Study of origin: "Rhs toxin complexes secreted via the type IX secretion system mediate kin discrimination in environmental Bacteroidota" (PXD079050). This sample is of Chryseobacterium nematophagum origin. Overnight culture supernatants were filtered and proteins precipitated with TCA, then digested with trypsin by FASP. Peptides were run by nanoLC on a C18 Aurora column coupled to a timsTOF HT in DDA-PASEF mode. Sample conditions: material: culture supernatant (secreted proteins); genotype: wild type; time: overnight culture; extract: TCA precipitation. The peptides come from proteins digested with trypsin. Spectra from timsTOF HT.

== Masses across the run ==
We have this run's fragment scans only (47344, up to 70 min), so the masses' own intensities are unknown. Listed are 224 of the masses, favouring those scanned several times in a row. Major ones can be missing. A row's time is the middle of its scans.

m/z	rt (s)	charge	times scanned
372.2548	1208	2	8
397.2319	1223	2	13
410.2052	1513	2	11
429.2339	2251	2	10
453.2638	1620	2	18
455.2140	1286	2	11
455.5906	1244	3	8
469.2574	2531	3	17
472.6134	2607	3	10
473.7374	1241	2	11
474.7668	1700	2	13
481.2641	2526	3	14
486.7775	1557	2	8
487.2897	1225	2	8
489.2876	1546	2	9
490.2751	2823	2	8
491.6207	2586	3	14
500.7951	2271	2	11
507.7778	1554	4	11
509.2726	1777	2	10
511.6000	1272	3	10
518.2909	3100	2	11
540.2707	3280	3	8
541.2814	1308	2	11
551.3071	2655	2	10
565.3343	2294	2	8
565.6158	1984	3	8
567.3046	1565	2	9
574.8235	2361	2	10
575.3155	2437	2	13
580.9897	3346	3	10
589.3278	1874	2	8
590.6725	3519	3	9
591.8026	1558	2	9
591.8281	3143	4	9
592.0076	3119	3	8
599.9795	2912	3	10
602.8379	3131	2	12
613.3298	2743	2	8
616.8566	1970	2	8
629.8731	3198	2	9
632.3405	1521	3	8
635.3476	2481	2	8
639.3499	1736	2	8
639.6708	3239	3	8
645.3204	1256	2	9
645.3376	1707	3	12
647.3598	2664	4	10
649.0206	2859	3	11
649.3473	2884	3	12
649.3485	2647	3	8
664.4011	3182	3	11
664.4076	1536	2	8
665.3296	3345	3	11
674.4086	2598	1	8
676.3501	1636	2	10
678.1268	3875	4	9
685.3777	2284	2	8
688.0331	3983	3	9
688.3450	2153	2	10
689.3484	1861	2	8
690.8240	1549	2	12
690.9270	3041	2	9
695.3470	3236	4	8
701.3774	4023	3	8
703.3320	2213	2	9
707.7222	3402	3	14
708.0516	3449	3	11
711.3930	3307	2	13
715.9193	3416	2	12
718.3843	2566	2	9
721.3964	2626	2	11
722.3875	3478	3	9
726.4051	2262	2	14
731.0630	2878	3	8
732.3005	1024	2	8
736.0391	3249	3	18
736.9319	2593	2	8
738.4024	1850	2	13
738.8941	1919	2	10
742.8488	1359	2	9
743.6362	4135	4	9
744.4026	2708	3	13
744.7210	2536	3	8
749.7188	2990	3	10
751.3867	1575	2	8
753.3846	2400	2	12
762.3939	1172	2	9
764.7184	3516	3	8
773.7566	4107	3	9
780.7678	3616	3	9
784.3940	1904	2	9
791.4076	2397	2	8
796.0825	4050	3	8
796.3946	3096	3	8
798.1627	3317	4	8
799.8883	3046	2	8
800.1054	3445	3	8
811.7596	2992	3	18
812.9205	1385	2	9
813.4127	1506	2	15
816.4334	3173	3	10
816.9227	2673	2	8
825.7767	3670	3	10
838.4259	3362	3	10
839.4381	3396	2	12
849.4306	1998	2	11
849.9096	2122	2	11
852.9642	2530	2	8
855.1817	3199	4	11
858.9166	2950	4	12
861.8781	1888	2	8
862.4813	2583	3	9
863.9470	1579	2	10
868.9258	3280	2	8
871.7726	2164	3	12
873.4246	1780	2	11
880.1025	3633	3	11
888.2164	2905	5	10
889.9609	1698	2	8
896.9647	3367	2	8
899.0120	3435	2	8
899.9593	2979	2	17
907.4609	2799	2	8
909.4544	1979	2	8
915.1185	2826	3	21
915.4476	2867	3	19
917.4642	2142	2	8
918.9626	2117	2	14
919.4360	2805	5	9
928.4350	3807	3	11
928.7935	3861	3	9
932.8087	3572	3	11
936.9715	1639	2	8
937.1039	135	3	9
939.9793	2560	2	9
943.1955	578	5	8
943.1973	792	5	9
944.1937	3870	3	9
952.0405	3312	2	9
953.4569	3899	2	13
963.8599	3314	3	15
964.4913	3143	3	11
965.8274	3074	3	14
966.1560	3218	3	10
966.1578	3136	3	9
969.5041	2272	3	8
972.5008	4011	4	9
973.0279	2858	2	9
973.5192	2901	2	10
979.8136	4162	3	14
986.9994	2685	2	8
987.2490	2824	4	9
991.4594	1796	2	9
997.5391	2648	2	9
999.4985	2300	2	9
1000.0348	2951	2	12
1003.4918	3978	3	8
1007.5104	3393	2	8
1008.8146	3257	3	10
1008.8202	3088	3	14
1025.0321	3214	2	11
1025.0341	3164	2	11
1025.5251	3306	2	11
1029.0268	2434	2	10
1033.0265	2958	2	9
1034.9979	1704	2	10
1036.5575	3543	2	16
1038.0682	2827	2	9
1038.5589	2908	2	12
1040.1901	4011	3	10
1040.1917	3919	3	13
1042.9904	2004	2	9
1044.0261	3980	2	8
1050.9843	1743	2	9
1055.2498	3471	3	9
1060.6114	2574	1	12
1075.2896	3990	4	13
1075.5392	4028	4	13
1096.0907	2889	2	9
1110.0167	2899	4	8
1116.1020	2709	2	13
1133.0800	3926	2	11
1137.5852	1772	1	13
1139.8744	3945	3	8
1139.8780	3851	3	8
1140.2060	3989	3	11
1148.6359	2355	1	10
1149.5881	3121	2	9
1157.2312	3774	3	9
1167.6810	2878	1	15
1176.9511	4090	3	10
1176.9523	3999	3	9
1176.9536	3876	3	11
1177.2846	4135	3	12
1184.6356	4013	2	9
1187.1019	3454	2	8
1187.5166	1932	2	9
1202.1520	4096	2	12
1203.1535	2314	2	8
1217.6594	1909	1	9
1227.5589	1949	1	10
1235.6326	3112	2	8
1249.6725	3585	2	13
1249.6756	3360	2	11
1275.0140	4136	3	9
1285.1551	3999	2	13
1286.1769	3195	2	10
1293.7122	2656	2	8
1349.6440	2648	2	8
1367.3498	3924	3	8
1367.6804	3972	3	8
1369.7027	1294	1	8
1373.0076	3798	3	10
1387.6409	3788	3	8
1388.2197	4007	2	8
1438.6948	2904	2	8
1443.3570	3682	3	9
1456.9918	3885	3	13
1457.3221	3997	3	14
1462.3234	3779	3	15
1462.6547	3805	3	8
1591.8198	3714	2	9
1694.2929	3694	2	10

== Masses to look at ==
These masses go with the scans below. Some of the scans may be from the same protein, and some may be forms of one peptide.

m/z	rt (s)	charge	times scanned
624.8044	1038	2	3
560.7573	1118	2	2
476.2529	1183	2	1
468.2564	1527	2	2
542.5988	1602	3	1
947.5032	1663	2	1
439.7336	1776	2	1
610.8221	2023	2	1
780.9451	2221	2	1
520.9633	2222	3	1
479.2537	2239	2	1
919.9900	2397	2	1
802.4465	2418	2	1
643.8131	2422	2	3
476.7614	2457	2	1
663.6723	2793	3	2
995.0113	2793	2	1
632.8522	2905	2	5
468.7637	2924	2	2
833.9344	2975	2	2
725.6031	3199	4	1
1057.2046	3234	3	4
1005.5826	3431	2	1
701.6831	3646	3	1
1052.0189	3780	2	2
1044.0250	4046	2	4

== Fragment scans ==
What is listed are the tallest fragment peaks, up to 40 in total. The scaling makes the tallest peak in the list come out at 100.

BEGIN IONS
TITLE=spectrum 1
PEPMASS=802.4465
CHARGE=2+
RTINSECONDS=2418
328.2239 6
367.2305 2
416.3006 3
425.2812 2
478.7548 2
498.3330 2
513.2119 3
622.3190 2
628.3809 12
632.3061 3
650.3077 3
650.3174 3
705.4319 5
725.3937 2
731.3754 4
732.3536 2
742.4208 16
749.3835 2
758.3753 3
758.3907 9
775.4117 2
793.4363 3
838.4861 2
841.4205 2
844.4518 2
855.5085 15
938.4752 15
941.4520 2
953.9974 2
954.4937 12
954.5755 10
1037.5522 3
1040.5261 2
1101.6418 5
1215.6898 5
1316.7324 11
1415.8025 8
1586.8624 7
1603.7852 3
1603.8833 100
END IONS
Matched peaks: 416.3006 (y3) | 628.3809 (y5) | 742.4208 (y6) | 855.5085 (y7) | 954.5755 (y8) | 1101.6418 (y9) | 1215.6898 (y10) | 1316.7324 (y11) | 1415.8025 (y12) | 650.3174 (b6) | 749.3835 (b7) | 725.3937 (y6-17) | 838.4861 (y7-17) | 632.3061 (b6-18) | 731.3754 (b7-18) | 732.3536 (b7-17) | 844.4518 (b8-18) | 622.3190 (a6) | 793.4363 (precursor-18^2) | 1603.8833 (precursor)
First choice: TSVTNFVLNPDRLK (high, 99%)
From: Dipeptidyl-peptidase (D1632_02590, A0A3M7LFP6)

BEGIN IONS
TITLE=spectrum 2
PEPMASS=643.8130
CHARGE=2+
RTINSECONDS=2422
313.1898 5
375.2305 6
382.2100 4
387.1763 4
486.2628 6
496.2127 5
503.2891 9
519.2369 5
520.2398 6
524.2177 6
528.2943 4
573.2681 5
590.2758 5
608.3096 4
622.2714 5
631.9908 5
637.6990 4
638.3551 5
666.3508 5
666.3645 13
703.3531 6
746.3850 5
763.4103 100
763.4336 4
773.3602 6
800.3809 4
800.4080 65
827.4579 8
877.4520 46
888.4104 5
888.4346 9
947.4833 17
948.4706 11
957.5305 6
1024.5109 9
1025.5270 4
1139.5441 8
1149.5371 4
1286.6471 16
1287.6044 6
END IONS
Matched peaks: 375.2305 (y3) | 503.2891 (y4) | 666.3508 (y5) | 763.4103 (y6) | 382.2100 (y6^2) | 877.4520 (y7) | 1024.5109 (y8) | 1139.5441 (y9) | 524.2177 (b4) | 486.2628 (y4-17) | 746.3850 (y6-17)
First choice: FN(deam)FNPYQTVR (high, 98%)
From: DUF6089 domain-containing protein (D1632_00630, A0A3M7LG67)

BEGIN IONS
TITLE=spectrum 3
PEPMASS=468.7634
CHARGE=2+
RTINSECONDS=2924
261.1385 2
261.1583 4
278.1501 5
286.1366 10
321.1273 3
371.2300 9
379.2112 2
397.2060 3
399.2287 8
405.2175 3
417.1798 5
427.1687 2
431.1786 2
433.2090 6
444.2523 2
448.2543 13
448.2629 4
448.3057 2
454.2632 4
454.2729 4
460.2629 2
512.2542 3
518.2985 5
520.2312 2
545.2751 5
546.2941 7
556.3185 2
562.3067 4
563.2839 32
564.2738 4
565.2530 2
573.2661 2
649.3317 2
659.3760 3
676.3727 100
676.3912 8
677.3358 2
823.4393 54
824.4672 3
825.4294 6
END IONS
Matched peaks: 278.1501 (y2) | 448.2629 (y4) | 563.2839 (y5) | 676.3727 (y6) | 823.4393 (y7) | 261.1583 (b2) | 546.2941 (b5) | 659.3760 (b6) | 545.2751 (y5-18) | 518.2985 (a5) | 417.1798 (internal DGLM) | 433.2090 (internal FLDG)
First choice: LFLDGLMK (high, 99%)
From: Dipeptidyl-peptidase (D1632_02590, A0A3M7LFP6)

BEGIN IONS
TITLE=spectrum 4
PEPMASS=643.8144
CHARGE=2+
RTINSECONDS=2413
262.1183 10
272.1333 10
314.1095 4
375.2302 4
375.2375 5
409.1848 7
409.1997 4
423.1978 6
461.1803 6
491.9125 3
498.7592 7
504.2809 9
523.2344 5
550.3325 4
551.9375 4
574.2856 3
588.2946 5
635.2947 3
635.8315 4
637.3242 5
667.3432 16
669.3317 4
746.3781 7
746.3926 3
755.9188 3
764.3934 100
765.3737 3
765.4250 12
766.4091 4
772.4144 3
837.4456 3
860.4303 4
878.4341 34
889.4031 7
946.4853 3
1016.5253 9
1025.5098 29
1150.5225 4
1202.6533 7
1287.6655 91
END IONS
Matched peaks: 375.2375 (y3) | 504.2809 (y4) | 667.3432 (y5) | 764.3934 (y6) | 878.4341 (y7) | 1025.5098 (y8) | 262.1183 (b2) | 409.1848 (b3) | 523.2344 (b4) | 746.3781 (y6-18) | 860.4303 (y7-18) | 635.2947 (precursor-17^2)
First choice: FNFNPYQ(deam)TVR (high, 99%)
From: DUF6089 domain-containing protein (D1632_00630, A0A3M7LG67)

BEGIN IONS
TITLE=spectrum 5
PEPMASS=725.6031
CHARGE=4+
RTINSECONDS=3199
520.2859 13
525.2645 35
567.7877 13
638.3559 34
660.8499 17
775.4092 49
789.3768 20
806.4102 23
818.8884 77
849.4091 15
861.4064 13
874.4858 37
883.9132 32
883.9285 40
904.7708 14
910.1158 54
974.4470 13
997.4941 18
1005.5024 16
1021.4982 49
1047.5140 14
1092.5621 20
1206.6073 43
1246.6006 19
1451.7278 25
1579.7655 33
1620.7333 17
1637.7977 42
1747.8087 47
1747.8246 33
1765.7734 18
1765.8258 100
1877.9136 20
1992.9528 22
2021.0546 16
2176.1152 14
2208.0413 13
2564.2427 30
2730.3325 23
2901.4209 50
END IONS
Matched peaks: 525.2645 (y4) | 638.3559 (y5) | 775.4092 (y6) | 874.4858 (y7) | 1005.5024 (y8) | 1092.5621 (y9) | 1206.6073 (y10) | 1579.7655 (y13) | 818.8884 (y14^2) | 1765.8258 (y15) | 1992.9528 (y17) | 1047.5140 (y18^2) | 2208.0413 (y19) | 2564.2427 (y22) | 806.4102 (b7) | 1021.4982 (b9) | 567.7877 (b10^2) | 1747.8087 (y15-18) | 789.3768 (b7-17) | 1246.6006 (b11-17)
First choice: TAYDKINTNLEGEMLNSMVHLYQSK (high, 99%)
From: Dipeptidyl-peptidase (D1632_02590, A0A3M7LFP6)

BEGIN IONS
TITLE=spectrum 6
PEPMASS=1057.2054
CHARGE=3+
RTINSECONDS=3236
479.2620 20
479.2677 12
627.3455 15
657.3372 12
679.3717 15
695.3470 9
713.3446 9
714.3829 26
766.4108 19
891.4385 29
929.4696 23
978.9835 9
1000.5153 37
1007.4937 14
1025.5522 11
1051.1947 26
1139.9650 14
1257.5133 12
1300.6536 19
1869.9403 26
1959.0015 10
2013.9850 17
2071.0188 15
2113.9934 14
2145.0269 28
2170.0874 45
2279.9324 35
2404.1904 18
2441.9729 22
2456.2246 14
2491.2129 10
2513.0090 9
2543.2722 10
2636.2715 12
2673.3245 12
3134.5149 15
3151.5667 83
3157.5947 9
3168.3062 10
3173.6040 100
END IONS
Matched peaks: 479.2620 (y4) | 679.3717 (y6) | 766.4108 (y7) | 929.4696 (y8) | 1000.5153 (y9) | 1300.6536 (y12) | 2013.9850 (y19) | 1007.4937 (y19^2) | 2145.0269 (y20) | 2456.2246 (y23) | 2543.2722 (y24) | 627.3455 (b6) | 714.3829 (b7) | 1025.5522 (b10) | 1869.9403 (b18) | 978.9835 (b19^2) | 2071.0188 (b20) | 2170.0874 (b21) | 2404.1904 (b23) | 2491.2129 (b24) | 2673.3245 (b26-18) | 1051.1947 (precursor-18^3)
First choice: VNKDVASPTIMGLDSNNLSNVAYSSIFANK (fairly high, 90%)
From: Dipeptidyl-peptidase (D1632_02590, A0A3M7LFP6)

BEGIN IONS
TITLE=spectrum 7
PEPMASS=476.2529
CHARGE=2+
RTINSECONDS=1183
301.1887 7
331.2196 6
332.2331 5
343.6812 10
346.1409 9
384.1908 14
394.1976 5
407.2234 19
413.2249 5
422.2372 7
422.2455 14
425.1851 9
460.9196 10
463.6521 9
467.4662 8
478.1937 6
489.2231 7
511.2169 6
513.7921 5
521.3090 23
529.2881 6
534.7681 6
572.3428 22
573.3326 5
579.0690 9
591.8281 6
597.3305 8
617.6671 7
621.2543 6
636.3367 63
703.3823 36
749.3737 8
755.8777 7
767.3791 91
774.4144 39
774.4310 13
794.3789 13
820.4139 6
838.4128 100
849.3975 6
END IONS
Matched peaks: 422.2455 (y3) | 521.3090 (y4) | 636.3367 (y5) | 767.3791 (y6) | 384.1908 (y6^2) | 838.4128 (y7) | 703.3823 (y6-64) | 749.3737 (y6-18) | 774.4144 (y7-64) | 820.4139 (y7-18) | 394.1976 (b7-18^2) | 346.1409 (internal MDV)
First choice: LAMDVM(ox)KK (high, 99%)
From: Dipeptidyl-peptidase (D1632_02590, A0A3M7LFP6)

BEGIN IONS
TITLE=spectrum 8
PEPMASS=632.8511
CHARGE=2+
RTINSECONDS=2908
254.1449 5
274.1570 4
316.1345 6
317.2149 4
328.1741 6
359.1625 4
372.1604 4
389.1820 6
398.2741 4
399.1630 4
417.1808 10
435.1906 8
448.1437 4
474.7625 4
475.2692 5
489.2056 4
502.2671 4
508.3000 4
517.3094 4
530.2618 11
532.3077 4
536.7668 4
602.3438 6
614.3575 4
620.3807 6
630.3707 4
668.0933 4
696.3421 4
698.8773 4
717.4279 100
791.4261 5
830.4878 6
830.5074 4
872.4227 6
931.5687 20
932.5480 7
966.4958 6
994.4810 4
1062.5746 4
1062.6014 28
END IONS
Matched peaks: 317.2149 (y3) | 620.3807 (y6) | 717.4279 (y7) | 830.5074 (y8) | 931.5687 (y9) | 1062.6014 (y10) | 435.1906 (b4) | 398.2741 (y4-18) | 316.1345 (b3-18) | 417.1808 (b4-18) | 530.2618 (b5-18)
First choice: TTMTIPFGVGLK (high, 99%)
From: DUF6089 domain-containing protein (D1632_00630, A0A3M7LG67)

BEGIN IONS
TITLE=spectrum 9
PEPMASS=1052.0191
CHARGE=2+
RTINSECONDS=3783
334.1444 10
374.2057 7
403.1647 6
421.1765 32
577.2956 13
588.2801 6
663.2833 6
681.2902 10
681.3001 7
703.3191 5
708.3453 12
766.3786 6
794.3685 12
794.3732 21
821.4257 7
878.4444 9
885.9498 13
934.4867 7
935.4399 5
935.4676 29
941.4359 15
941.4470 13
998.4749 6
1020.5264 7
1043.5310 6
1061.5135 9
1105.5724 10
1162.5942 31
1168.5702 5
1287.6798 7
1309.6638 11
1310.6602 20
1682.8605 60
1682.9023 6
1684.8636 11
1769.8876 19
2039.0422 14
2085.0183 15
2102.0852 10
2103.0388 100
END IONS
Matched peaks: 577.2956 (y5) | 708.3453 (y6) | 821.4257 (y7) | 878.4444 (y8) | 935.4676 (y9) | 1105.5724 (y11) | 1162.5942 (y12) | 1309.6638 (y13) | 1682.8605 (y16) | 1769.8876 (y17) | 334.1444 (b3) | 421.1765 (b4) | 681.2902 (b6) | 794.3732 (b7) | 941.4470 (b8) | 998.4749 (b9) | 1168.5702 (b11) | 403.1647 (b4-18) | 663.2833 (b6-18) | 766.3786 (a7) | 2103.0388 (precursor) | 374.2057 (internal PYI)
First choice: SM(ox)VSPYIFGGIGGLMFDAPK (high, 99%)
From: DUF6089 domain-containing protein (D1632_00630, A0A3M7LG67)

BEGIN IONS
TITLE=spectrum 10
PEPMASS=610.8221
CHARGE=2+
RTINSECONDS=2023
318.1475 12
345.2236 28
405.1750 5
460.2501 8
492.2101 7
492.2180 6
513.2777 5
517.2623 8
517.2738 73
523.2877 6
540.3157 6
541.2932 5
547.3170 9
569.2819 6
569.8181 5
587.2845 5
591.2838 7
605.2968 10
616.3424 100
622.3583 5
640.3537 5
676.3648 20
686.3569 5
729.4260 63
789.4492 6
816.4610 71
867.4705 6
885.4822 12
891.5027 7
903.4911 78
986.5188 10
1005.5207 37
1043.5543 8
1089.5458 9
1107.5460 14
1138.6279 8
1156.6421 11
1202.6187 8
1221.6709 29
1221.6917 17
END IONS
Matched peaks: 345.2236 (y3) | 460.2501 (y4) | 517.2738 (y5) | 616.3424 (y6) | 729.4260 (y7) | 816.4610 (y8) | 903.4911 (y9) | 1107.5460 (y11) | 318.1475 (b3) | 405.1750 (b4) | 492.2101 (b5) | 605.2968 (b6) | 885.4822 (y9-18) | 1043.5543 (y11-64) | 1089.5458 (y11-18) | 587.2845 (b6-18) | 686.3569 (b7-18)
First choice: LGM(ox)SSLVGDIGR (high, 99%)
From: DUF6089 domain-containing protein (D1632_00630, A0A3M7LG67)

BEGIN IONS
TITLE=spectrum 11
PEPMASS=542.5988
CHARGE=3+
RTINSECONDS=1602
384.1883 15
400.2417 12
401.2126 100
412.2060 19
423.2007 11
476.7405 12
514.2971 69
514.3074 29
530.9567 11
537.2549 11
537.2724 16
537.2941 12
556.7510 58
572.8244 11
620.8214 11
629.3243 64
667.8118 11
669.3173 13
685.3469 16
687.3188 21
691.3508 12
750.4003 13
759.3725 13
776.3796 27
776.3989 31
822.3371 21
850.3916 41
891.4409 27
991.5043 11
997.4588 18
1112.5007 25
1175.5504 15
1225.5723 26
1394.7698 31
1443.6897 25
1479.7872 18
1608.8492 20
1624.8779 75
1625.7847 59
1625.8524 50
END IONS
Matched peaks: 401.2126 (y3) | 514.2971 (y4) | 629.3243 (y5) | 776.3989 (y6) | 667.8118 (y11^2) | 850.3916 (b7) | 997.4588 (b8) | 1112.5007 (b9) | 556.7510 (b9^2) | 1225.5723 (b10) | 384.1883 (y3-17) | 759.3725 (y6-17) | 1625.7847 (precursor)
First choice: YKKGDEEFDLPQ(deam)R (fairly high, 85%)
From: Dipeptidyl-peptidase (D1632_02590, A0A3M7LFP6)

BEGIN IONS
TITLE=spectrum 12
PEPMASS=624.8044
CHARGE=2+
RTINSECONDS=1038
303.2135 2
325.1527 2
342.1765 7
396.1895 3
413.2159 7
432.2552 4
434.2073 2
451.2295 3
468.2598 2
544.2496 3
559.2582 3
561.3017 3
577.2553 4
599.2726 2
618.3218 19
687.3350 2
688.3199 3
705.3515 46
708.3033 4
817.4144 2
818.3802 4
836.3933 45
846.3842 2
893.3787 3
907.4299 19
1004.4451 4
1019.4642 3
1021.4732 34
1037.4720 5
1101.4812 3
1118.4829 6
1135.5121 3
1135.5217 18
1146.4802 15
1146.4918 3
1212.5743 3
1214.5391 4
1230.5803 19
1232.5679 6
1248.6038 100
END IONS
Matched peaks: 303.2135 (y2) | 432.2552 (y3) | 561.3017 (y4) | 618.3218 (y5) | 705.3515 (y6) | 836.3933 (y7) | 907.4299 (y8) | 1021.4732 (y9) | 1135.5121 (y10) | 342.1765 (b3) | 413.2159 (b4) | 544.2496 (b5) | 687.3350 (y6-18) | 818.3802 (y7-18) | 1004.4451 (y9-17) | 1118.4829 (y10-17) | 559.2582 (y10-18^2) | 325.1527 (b3-17) | 396.1895 (b4-17) | 1248.6038 (precursor)
First choice: LNNAMSGEERK (high, 99%)
From: Dipeptidyl-peptidase (D1632_02590, A0A3M7LFP6)

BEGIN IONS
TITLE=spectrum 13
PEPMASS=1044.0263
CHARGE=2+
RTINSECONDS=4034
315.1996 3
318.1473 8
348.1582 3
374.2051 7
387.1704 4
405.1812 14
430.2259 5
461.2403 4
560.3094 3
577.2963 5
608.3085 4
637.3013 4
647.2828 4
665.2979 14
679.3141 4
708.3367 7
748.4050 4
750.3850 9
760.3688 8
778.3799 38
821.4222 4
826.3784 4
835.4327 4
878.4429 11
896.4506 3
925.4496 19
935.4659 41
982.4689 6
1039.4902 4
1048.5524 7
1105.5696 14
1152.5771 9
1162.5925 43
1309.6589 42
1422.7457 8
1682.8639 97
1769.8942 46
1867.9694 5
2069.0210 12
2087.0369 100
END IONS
Against scan 9, this peptide measures about 15.99 Da lighter. The peaks in common include that scan's y7, y8, y9, y11, y12, y13, y16 and y17. Moved by the same mass: that scan's b4 to 405.1812, b6 to 665.2979, b7 to 778.3799, b8 to 925.4496, b9 to 982.4689.
Matched peaks: 315.1996 (y3) | 430.2259 (y4) | 577.2963 (y5) | 708.3367 (y6) | 821.4222 (y7) | 878.4429 (y8) | 935.4659 (y9) | 1048.5524 (y10) | 1105.5696 (y11) | 1162.5925 (y12) | 1309.6589 (y13) | 1422.7457 (y14) | 1682.8639 (y16) | 1769.8942 (y17) | 318.1473 (b3) | 405.1812 (b4) | 665.2979 (b6) | 778.3799 (b7) | 925.4496 (b8) | 982.4689 (b9) | 1039.4902 (b10) | 1152.5771 (b11) | 387.1704 (b4-18) | 647.2828 (b6-18) | 760.3688 (b7-18) | 637.3013 (a6) | 750.3850 (a7) | 2087.0369 (precursor) | 348.1582 (internal SPY) | 374.2051 (internal PYI) | 461.2403 (internal SPYI)
First choice: SMVSPYIFGGIGGLMFDAPK (high, 99%)
From: DUF6089 domain-containing protein (D1632_00630, A0A3M7LG67)

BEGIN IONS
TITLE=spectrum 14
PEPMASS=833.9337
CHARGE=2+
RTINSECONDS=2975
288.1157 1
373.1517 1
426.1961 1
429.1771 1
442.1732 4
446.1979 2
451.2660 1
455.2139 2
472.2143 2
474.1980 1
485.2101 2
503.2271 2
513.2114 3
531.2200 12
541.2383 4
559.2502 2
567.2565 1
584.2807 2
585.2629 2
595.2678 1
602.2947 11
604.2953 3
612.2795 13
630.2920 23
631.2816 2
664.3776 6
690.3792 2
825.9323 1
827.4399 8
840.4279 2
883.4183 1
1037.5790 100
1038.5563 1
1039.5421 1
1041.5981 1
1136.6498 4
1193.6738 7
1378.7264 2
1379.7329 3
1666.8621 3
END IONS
Matched peaks: 451.2660 (y3) | 664.3776 (y6) | 827.4399 (y7) | 1037.5790 (y9) | 1136.6498 (y10) | 1193.6738 (y11) | 1379.7329 (y12) | 690.3792 (y12^2) | 288.1157 (b3) | 474.1980 (b4) | 531.2200 (b5) | 630.2920 (b6) | 840.4279 (b8) | 513.2114 (b5-18) | 612.2795 (b6-18) | 503.2271 (a5) | 602.2947 (a6) | 1666.8621 (precursor) | 373.1517 (internal EWG)
First choice: ASEWGVPIYGGVLYR (high, 99%)
From: DUF6089 domain-containing protein (D1632_00630, A0A3M7LG67)

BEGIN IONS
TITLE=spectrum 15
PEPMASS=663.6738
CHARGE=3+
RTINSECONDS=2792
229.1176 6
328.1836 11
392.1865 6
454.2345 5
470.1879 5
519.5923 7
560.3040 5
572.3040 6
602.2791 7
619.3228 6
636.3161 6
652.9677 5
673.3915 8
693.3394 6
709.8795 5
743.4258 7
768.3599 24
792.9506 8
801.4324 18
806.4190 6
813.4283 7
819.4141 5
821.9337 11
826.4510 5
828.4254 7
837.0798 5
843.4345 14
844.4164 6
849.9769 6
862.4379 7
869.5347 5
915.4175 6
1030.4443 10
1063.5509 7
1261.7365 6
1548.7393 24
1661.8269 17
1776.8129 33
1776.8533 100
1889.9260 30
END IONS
Matched peaks: 768.3599 (y7) | 915.4175 (y8) | 1030.4443 (y9) | 636.3161 (y11^2) | 693.3394 (y12^2) | 1548.7393 (y13) | 1661.8269 (y14) | 1776.8533 (y15) | 1889.9260 (y16) | 328.1836 (b3) | 229.1176 (internal ID)
First choice: VIDLYNLKDFGQYADSK (high, 99%)
From: Dipeptidyl-peptidase (D1632_02590, A0A3M7LFP6)

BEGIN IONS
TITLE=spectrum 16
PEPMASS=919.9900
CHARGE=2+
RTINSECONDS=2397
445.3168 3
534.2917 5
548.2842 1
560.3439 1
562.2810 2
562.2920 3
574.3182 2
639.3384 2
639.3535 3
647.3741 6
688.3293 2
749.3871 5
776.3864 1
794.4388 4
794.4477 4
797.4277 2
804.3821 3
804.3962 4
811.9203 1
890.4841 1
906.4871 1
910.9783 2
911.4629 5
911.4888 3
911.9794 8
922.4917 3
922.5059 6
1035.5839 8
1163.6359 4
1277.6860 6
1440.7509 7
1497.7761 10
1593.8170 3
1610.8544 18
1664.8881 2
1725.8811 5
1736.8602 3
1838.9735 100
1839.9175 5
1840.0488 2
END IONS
Matched peaks: 445.3168 (y4) | 560.3439 (y5) | 647.3741 (y6) | 794.4388 (y7) | 922.5059 (y8) | 1035.5839 (y9) | 1163.6359 (y10) | 1277.6860 (y11) | 639.3535 (y11^2) | 1440.7509 (y12) | 1497.7761 (y13) | 749.3871 (y13^2) | 1610.8544 (y14) | 1725.8811 (y15) | 562.2920 (b5) | 804.3821 (b7) | 1593.8170 (y14-17) | 797.4277 (y14-17^2) | 534.2917 (a5) | 910.9783 (precursor-18^2) | 911.4629 (precursor-17^2) | 1838.9735 (precursor)
First choice: LDLGYNQIQFSDKVAK (high, 99%)
From: DUF6089 domain-containing protein (D1632_00630, A0A3M7LG67)

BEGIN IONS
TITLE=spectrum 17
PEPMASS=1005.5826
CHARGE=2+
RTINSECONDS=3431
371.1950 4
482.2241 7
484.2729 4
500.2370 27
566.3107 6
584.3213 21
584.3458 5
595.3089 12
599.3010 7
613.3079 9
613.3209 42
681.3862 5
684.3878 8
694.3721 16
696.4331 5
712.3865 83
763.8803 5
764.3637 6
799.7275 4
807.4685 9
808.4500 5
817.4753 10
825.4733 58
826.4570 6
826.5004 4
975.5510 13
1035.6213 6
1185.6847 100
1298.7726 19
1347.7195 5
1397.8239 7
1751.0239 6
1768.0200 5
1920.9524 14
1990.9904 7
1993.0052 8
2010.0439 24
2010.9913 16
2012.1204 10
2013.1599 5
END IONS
Matched peaks: 817.4753 (y8) | 975.5510 (y10) | 1185.6847 (y12) | 1298.7726 (y13) | 1397.8239 (y14) | 1768.0200 (y17) | 371.1950 (b3) | 500.2370 (b4) | 613.3209 (b5) | 712.3865 (b6) | 825.4733 (b7) | 1035.6213 (b9) | 584.3458 (y12-18^2) | 1751.0239 (y17-17) | 482.2241 (b4-18) | 595.3089 (b5-18) | 694.3721 (b6-18) | 807.4685 (b7-18) | 808.4500 (b7-17)
First choice: ELQEIVLPISAGSIQLATK (fairly high, 90%)
From: prolyl oligopeptidase (D1632_05780, A0A3M7LAU3)

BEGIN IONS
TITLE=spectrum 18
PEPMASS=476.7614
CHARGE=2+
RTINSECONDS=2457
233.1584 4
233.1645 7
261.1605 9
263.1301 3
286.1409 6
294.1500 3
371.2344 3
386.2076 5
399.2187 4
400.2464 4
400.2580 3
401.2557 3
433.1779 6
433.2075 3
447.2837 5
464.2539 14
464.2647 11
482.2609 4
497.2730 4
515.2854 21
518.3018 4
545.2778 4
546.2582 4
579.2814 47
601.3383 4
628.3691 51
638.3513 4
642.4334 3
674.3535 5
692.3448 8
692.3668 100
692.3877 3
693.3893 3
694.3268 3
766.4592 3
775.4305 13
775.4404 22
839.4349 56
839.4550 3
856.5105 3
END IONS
Compared with scan 3, the neutral mass is about 16.00 Da heavier. Shared peaks include scan 3's b2. Shifted by that mass: that scan's y2 to 294.1500, y4 to 464.2539, y5 to 579.2814, y6 to 692.3668, y7 to 839.4349.
Matched peaks: 294.1500 (y2) | 464.2539 (y4) | 579.2814 (y5) | 692.3668 (y6) | 839.4349 (y7) | 261.1605 (b2) | 400.2580 (y4-64) | 515.2854 (y5-64) | 628.3691 (y6-64) | 674.3535 (y6-18) | 775.4404 (y7-64) | 233.1645 (a2) | 286.1409 (internal LDG) | 433.1779 (internal DGLM(ox)) | 433.2075 (internal FLDG)
First choice: LFLDGLM(ox)K (high, 99%)
From: Dipeptidyl-peptidase (D1632_02590, A0A3M7LFP6)

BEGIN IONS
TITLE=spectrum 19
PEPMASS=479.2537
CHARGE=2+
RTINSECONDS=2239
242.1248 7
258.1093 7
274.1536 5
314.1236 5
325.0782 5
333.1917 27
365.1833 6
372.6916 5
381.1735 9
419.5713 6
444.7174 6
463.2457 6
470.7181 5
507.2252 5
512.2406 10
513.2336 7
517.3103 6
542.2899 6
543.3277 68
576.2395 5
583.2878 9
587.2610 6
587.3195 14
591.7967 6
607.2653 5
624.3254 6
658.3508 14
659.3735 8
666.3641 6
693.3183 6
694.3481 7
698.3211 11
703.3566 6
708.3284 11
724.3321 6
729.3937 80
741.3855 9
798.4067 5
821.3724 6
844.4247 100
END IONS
Matched peaks: 333.1917 (y2) | 543.3277 (y4) | 658.3508 (y5) | 729.3937 (y6) | 844.4247 (y7) | 512.2406 (b5)
First choice: LDADPLWK (high, 99%)
From: Dipeptidyl-peptidase (D1632_02590, A0A3M7LFP6)

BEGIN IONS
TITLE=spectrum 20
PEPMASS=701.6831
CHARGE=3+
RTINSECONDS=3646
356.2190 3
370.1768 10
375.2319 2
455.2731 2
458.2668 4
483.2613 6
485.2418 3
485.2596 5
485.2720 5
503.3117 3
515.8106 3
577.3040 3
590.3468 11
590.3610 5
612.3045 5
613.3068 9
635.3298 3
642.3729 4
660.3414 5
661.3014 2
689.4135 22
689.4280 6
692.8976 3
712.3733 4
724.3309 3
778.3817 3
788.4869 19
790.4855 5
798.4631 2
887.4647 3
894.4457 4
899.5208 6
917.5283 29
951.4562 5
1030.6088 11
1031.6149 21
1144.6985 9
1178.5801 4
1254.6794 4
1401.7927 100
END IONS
Against scan 13, the neutral mass is about 15.99 Da heavier. The peaks in common include scan 13's b7 and y5. Shifted by that mass: that scan's y6 to 724.3309, y8 to 894.4457, y9 to 951.4562, y12 to 1178.5801.
Matched peaks: 577.3040 (y5) | 724.3309 (y6) | 894.4457 (y8) | 951.4562 (y9) | 1178.5801 (y12) | 778.3817 (b7) | 887.4647 (y9-64)
First choice: SMVSPYIFGGIGGLM(ox)FDAPK (fairly high, 90%)
From: DUF6089 domain-containing protein (D1632_00630, A0A3M7LG67)

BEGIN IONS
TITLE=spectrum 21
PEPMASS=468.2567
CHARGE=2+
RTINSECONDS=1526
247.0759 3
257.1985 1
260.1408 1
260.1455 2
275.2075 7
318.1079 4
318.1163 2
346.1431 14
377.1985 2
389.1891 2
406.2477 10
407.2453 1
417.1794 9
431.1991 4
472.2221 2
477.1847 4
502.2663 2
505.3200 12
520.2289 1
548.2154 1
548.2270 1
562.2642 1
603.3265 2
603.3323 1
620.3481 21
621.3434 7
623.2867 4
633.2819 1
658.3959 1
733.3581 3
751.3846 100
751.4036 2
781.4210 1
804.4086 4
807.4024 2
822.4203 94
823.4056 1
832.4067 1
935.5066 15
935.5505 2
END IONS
Against scan 7, the neutral mass is about 15.99 Da lighter. Moved by the same mass: that scan's y3 to 406.2477, y4 to 505.3200, y5 to 620.3481, y6 to 751.3846, y7 to 822.4203.
Matched peaks: 275.2075 (y2) | 406.2477 (y3) | 505.3200 (y4) | 620.3481 (y5) | 751.3846 (y6) | 822.4203 (y7) | 431.1991 (b4) | 257.1985 (y2-18) | 804.4086 (y7-18) | 935.5066 (precursor) | 247.0759 (internal MD) | 260.1408 (internal MK) | 346.1431 (internal MDV) | 417.1794 (internal AMDV) | 477.1847 (internal MDVM)
First choice: LAMDVMKK (high, 99%)
From: Dipeptidyl-peptidase (D1632_02590, A0A3M7LFP6)

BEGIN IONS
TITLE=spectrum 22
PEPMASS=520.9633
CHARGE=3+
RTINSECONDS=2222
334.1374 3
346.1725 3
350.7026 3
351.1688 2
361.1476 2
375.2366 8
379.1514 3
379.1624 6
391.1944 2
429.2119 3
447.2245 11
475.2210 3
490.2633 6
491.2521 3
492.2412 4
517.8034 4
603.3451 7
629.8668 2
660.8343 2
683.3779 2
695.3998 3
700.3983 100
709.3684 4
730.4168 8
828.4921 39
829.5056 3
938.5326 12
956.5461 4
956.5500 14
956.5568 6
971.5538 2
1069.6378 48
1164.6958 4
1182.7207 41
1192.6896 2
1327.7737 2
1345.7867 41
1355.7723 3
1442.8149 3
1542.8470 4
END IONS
Matched peaks: 375.2366 (y3) | 490.2633 (y4) | 603.3451 (y5) | 700.3983 (y6) | 350.7026 (y6^2) | 828.4921 (y7) | 956.5500 (y8) | 1069.6378 (y9) | 1182.7207 (y10) | 1345.7867 (y11) | 730.4168 (y12^2) | 379.1624 (b3) | 492.2412 (b4) | 683.3779 (y6-17) | 938.5326 (y8-18) | 1327.7737 (y11-18) | 1442.8149 (y12-17) | 361.1476 (b3-18) | 475.2210 (b4-17) | 351.1688 (a3) | 391.1944 (internal NYI)
First choice: TNYILQKPLDLSR (high, 99%)
From: DUF6089 domain-containing protein (D1632_00630, A0A3M7LG67)

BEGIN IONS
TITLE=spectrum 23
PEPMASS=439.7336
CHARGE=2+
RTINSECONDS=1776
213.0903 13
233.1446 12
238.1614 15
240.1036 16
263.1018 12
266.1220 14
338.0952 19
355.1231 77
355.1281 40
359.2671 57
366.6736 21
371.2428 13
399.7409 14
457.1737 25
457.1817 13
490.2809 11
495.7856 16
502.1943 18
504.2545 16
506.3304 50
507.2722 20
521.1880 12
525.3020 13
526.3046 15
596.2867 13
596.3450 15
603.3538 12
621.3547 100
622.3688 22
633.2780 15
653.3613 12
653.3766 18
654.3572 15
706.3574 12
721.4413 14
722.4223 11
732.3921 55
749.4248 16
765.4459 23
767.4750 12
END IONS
Matched peaks: 359.2671 (y3) | 506.3304 (y4) | 621.3547 (y5) | 749.4248 (y6) | 633.2780 (b5) | 603.3538 (y5-18) | 732.3921 (y6-17) | 355.1231 (b3-18) | 502.1943 (b4-18) | 263.1018 (internal DF)
First choice: EQDFLVK (high, 99%)
From: DUF6089 domain-containing protein (D1632_00630, A0A3M7LG67)

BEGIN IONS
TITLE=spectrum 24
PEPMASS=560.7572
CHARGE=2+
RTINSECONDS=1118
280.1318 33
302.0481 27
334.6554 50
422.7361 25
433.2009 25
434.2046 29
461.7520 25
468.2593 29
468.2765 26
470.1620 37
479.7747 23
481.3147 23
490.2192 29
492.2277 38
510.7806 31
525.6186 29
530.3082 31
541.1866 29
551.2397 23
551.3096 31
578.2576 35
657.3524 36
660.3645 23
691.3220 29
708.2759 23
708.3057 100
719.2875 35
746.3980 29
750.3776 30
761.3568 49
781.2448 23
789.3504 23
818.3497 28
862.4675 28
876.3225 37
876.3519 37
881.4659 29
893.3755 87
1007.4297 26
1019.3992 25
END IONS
Relative to scan 12, the neutral mass is about 128.09 Da lighter. Moved by the same mass: scan 12's y4 to 433.2009 (y3 here), y5 to 490.2192 (y4 here), y7 to 708.3057 (y6 here), y9 to 893.3755 (y8 here), y10 to 1007.4297 (y9 here).
Matched peaks: 433.2009 (y3) | 490.2192 (y4) | 708.3057 (y6) | 893.3755 (y8) | 1007.4297 (y9) | 280.1318 (y5-18^2) | 876.3519 (y8-17)
First choice: LNNAMSGEER (high, 99%)
From: Dipeptidyl-peptidase (D1632_02590, A0A3M7LFP6)

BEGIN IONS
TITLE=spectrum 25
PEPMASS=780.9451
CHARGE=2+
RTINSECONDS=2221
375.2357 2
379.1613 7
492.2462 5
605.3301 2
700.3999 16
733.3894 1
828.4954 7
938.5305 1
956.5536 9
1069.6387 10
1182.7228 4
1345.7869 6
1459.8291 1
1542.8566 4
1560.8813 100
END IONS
The same neutral mass as scan 22, at another charge and at about the same time. Shared peaks include that scan's b4, y3, y6, y7, y8, y9, y10 and y11.
Matched peaks: 375.2357 (y3) | 700.3999 (y6) | 828.4954 (y7) | 956.5536 (y8) | 1069.6387 (y9) | 1182.7228 (y10) | 1345.7869 (y11) | 1459.8291 (y12) | 379.1613 (b3) | 492.2462 (b4) | 605.3301 (b5) | 733.3894 (b6) | 1560.8813 (precursor)
First choice: TNYILQKPLDLSR (high, 99%)
From: DUF6089 domain-containing protein (D1632_00630, A0A3M7LG67)

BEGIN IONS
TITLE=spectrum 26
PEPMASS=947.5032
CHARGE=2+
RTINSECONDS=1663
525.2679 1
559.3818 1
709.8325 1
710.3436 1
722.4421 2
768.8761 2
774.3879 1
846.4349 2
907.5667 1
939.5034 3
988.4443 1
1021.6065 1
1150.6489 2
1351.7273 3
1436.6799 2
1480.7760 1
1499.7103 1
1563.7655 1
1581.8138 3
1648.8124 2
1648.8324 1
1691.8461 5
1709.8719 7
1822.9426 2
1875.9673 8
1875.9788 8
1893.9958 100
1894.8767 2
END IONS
Matched peaks: 559.3818 (y5) | 722.4421 (y6) | 907.5667 (y8) | 1021.6065 (y9) | 1150.6489 (y10) | 1351.7273 (y12) | 1480.7760 (y13) | 1581.8138 (y14) | 1709.8719 (y15) | 1822.9426 (y16) | 1436.6799 (b13) | 1648.8124 (b15) | 1691.8461 (y15-18) | 846.4349 (y15-18^2) | 525.2679 (b5-18) | 709.8325 (b13-18^2) | 1893.9958 (precursor)
First choice: AIQTENSENGKYTVIVK (high, 99%)
From: Dipeptidyl-peptidase (D1632_02590, A0A3M7LFP6)

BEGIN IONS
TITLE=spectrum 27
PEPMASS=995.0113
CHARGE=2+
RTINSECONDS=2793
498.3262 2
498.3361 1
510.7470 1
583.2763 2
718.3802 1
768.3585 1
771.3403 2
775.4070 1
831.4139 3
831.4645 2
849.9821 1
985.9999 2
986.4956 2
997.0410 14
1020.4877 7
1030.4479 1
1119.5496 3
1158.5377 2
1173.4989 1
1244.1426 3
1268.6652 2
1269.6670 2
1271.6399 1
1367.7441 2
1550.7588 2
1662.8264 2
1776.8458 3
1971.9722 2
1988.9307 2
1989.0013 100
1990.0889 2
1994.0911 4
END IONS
Same neutral mass as scan 15, at another charge and at about the same time. The peaks in common include scan 15's y7, y9 and y15.
Matched peaks: 583.2763 (y5) | 768.3585 (y7) | 1030.4479 (y9) | 1158.5377 (y10) | 1271.6399 (y11) | 831.4139 (y14^2) | 1776.8458 (y15) | 718.3802 (b6) | 831.4645 (b7) | 985.9999 (precursor-18^2) | 986.4956 (precursor-17^2) | 1989.0013 (precursor)
First choice: VIDLYNLKDFGQYADSK (fairly high, 90%)
From: Dipeptidyl-peptidase (D1632_02590, A0A3M7LFP6)

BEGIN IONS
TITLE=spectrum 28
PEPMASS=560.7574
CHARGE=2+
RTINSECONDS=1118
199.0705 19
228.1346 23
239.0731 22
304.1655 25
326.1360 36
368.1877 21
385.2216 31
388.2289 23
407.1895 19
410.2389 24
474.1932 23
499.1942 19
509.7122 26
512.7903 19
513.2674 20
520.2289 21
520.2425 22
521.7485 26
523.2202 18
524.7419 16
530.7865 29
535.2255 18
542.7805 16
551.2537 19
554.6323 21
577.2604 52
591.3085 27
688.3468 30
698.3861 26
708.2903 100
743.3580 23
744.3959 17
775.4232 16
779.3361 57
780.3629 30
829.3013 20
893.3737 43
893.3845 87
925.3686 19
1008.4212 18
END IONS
Against scan 12, this peptide measures about 128.09 Da lighter. Shifted by that mass: scan 12's y3 to 304.1655 (y2 here), y6 to 577.2604 (y5 here), y7 to 708.2903 (y6 here), y8 to 779.3361 (y7 here), y9 to 893.3737 (y8 here).
Matched peaks: 304.1655 (y2) | 577.2604 (y5) | 708.2903 (y6) | 779.3361 (y7) | 893.3737 (y8) | 228.1346 (b2)
First choice: LNNAMSGEER (high, 99%)
From: Dipeptidyl-peptidase (D1632_02590, A0A3M7LFP6)

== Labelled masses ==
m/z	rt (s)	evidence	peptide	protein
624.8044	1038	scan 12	LNNAMSGEERK	Dipeptidyl-peptidase (A0A3M7LFP6)
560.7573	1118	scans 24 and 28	LNNAMSGEER	Dipeptidyl-peptidase (A0A3M7LFP6)
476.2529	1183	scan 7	LAMDVM(ox)KK	Dipeptidyl-peptidase (A0A3M7LFP6)
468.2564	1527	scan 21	LAMDVMKK	Dipeptidyl-peptidase (A0A3M7LFP6)
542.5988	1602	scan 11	YKKGDEEFDLPQ(deam)R	Dipeptidyl-peptidase (A0A3M7LFP6)
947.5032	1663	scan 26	AIQTENSENGKYTVIVK	Dipeptidyl-peptidase (A0A3M7LFP6)
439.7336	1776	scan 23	EQDFLVK	DUF6089 domain-containing protein (A0A3M7LG67)
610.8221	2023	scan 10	LGM(ox)SSLVGDIGR	DUF6089 domain-containing protein (A0A3M7LG67)
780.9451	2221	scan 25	TNYILQKPLDLSR	DUF6089 domain-containing protein (A0A3M7LG67)
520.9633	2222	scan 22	TNYILQKPLDLSR	DUF6089 domain-containing protein (A0A3M7LG67)
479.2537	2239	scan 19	LDADPLWK	Dipeptidyl-peptidase (A0A3M7LFP6)
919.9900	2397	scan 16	LDLGYNQIQFSDKVAK	DUF6089 domain-containing protein (A0A3M7LG67)
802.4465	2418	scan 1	TSVTNFVLNPDRLK	Dipeptidyl-peptidase (A0A3M7LFP6)
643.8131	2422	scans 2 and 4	FNFNPYQ(deam)TVR	DUF6089 domain-containing protein (A0A3M7LG67)
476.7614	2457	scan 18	LFLDGLM(ox)K	Dipeptidyl-peptidase (A0A3M7LFP6)
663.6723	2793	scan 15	VIDLYNLKDFGQYADSK	Dipeptidyl-peptidase (A0A3M7LFP6)
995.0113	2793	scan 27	VIDLYNLKDFGQYADSK	Dipeptidyl-peptidase (A0A3M7LFP6)
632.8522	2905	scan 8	TTMTIPFGVGLK	DUF6089 domain-containing protein (A0A3M7LG67)
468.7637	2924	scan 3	LFLDGLMK	Dipeptidyl-peptidase (A0A3M7LFP6)
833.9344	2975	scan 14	ASEWGVPIYGGVLYR	DUF6089 domain-containing protein (A0A3M7LG67)
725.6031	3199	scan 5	TAYDKINTNLEGEMLNSMVHLYQSK	Dipeptidyl-peptidase (A0A3M7LFP6)
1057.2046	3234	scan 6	VNKDVASPTIMGLDSNNLSNVAYSSIFANK	Dipeptidyl-peptidase (A0A3M7LFP6)
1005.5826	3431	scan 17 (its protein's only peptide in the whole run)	ELQEIVLPISAGSIQLATK	prolyl oligopeptidase (A0A3M7LAU3) (rests on one peptide)
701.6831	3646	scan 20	SMVSPYIFGGIGGLM(ox)FDAPK	DUF6089 domain-containing protein (A0A3M7LG67)
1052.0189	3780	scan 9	SM(ox)VSPYIFGGIGGLMFDAPK	DUF6089 domain-containing protein (A0A3M7LG67)
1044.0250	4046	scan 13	SMVSPYIFGGIGGLMFDAPK	DUF6089 domain-containing protein (A0A3M7LG67)

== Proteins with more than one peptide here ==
- Scans 1, 3, 5, 6, 7, 11, 12, 15, 18, 19, 21, 24, 26, 27 and 28: 11 peptides of Dipeptidyl-peptidase (D1632_02590, A0A3M7LFP6). These scans cover residues 138-148, 157-173, 298-305, 432-508, 537-544 and 595-624 of its 733 residues.
- Scans 2, 4, 8, 9, 10, 13, 14, 16, 20, 22, 23 and 25: 8 peptides of DUF6089 domain-containing protein (D1632_00630, A0A3M7LG67). These scans cover residues 30-95, 130-149, 185-196 and 260-266 of its 297 residues.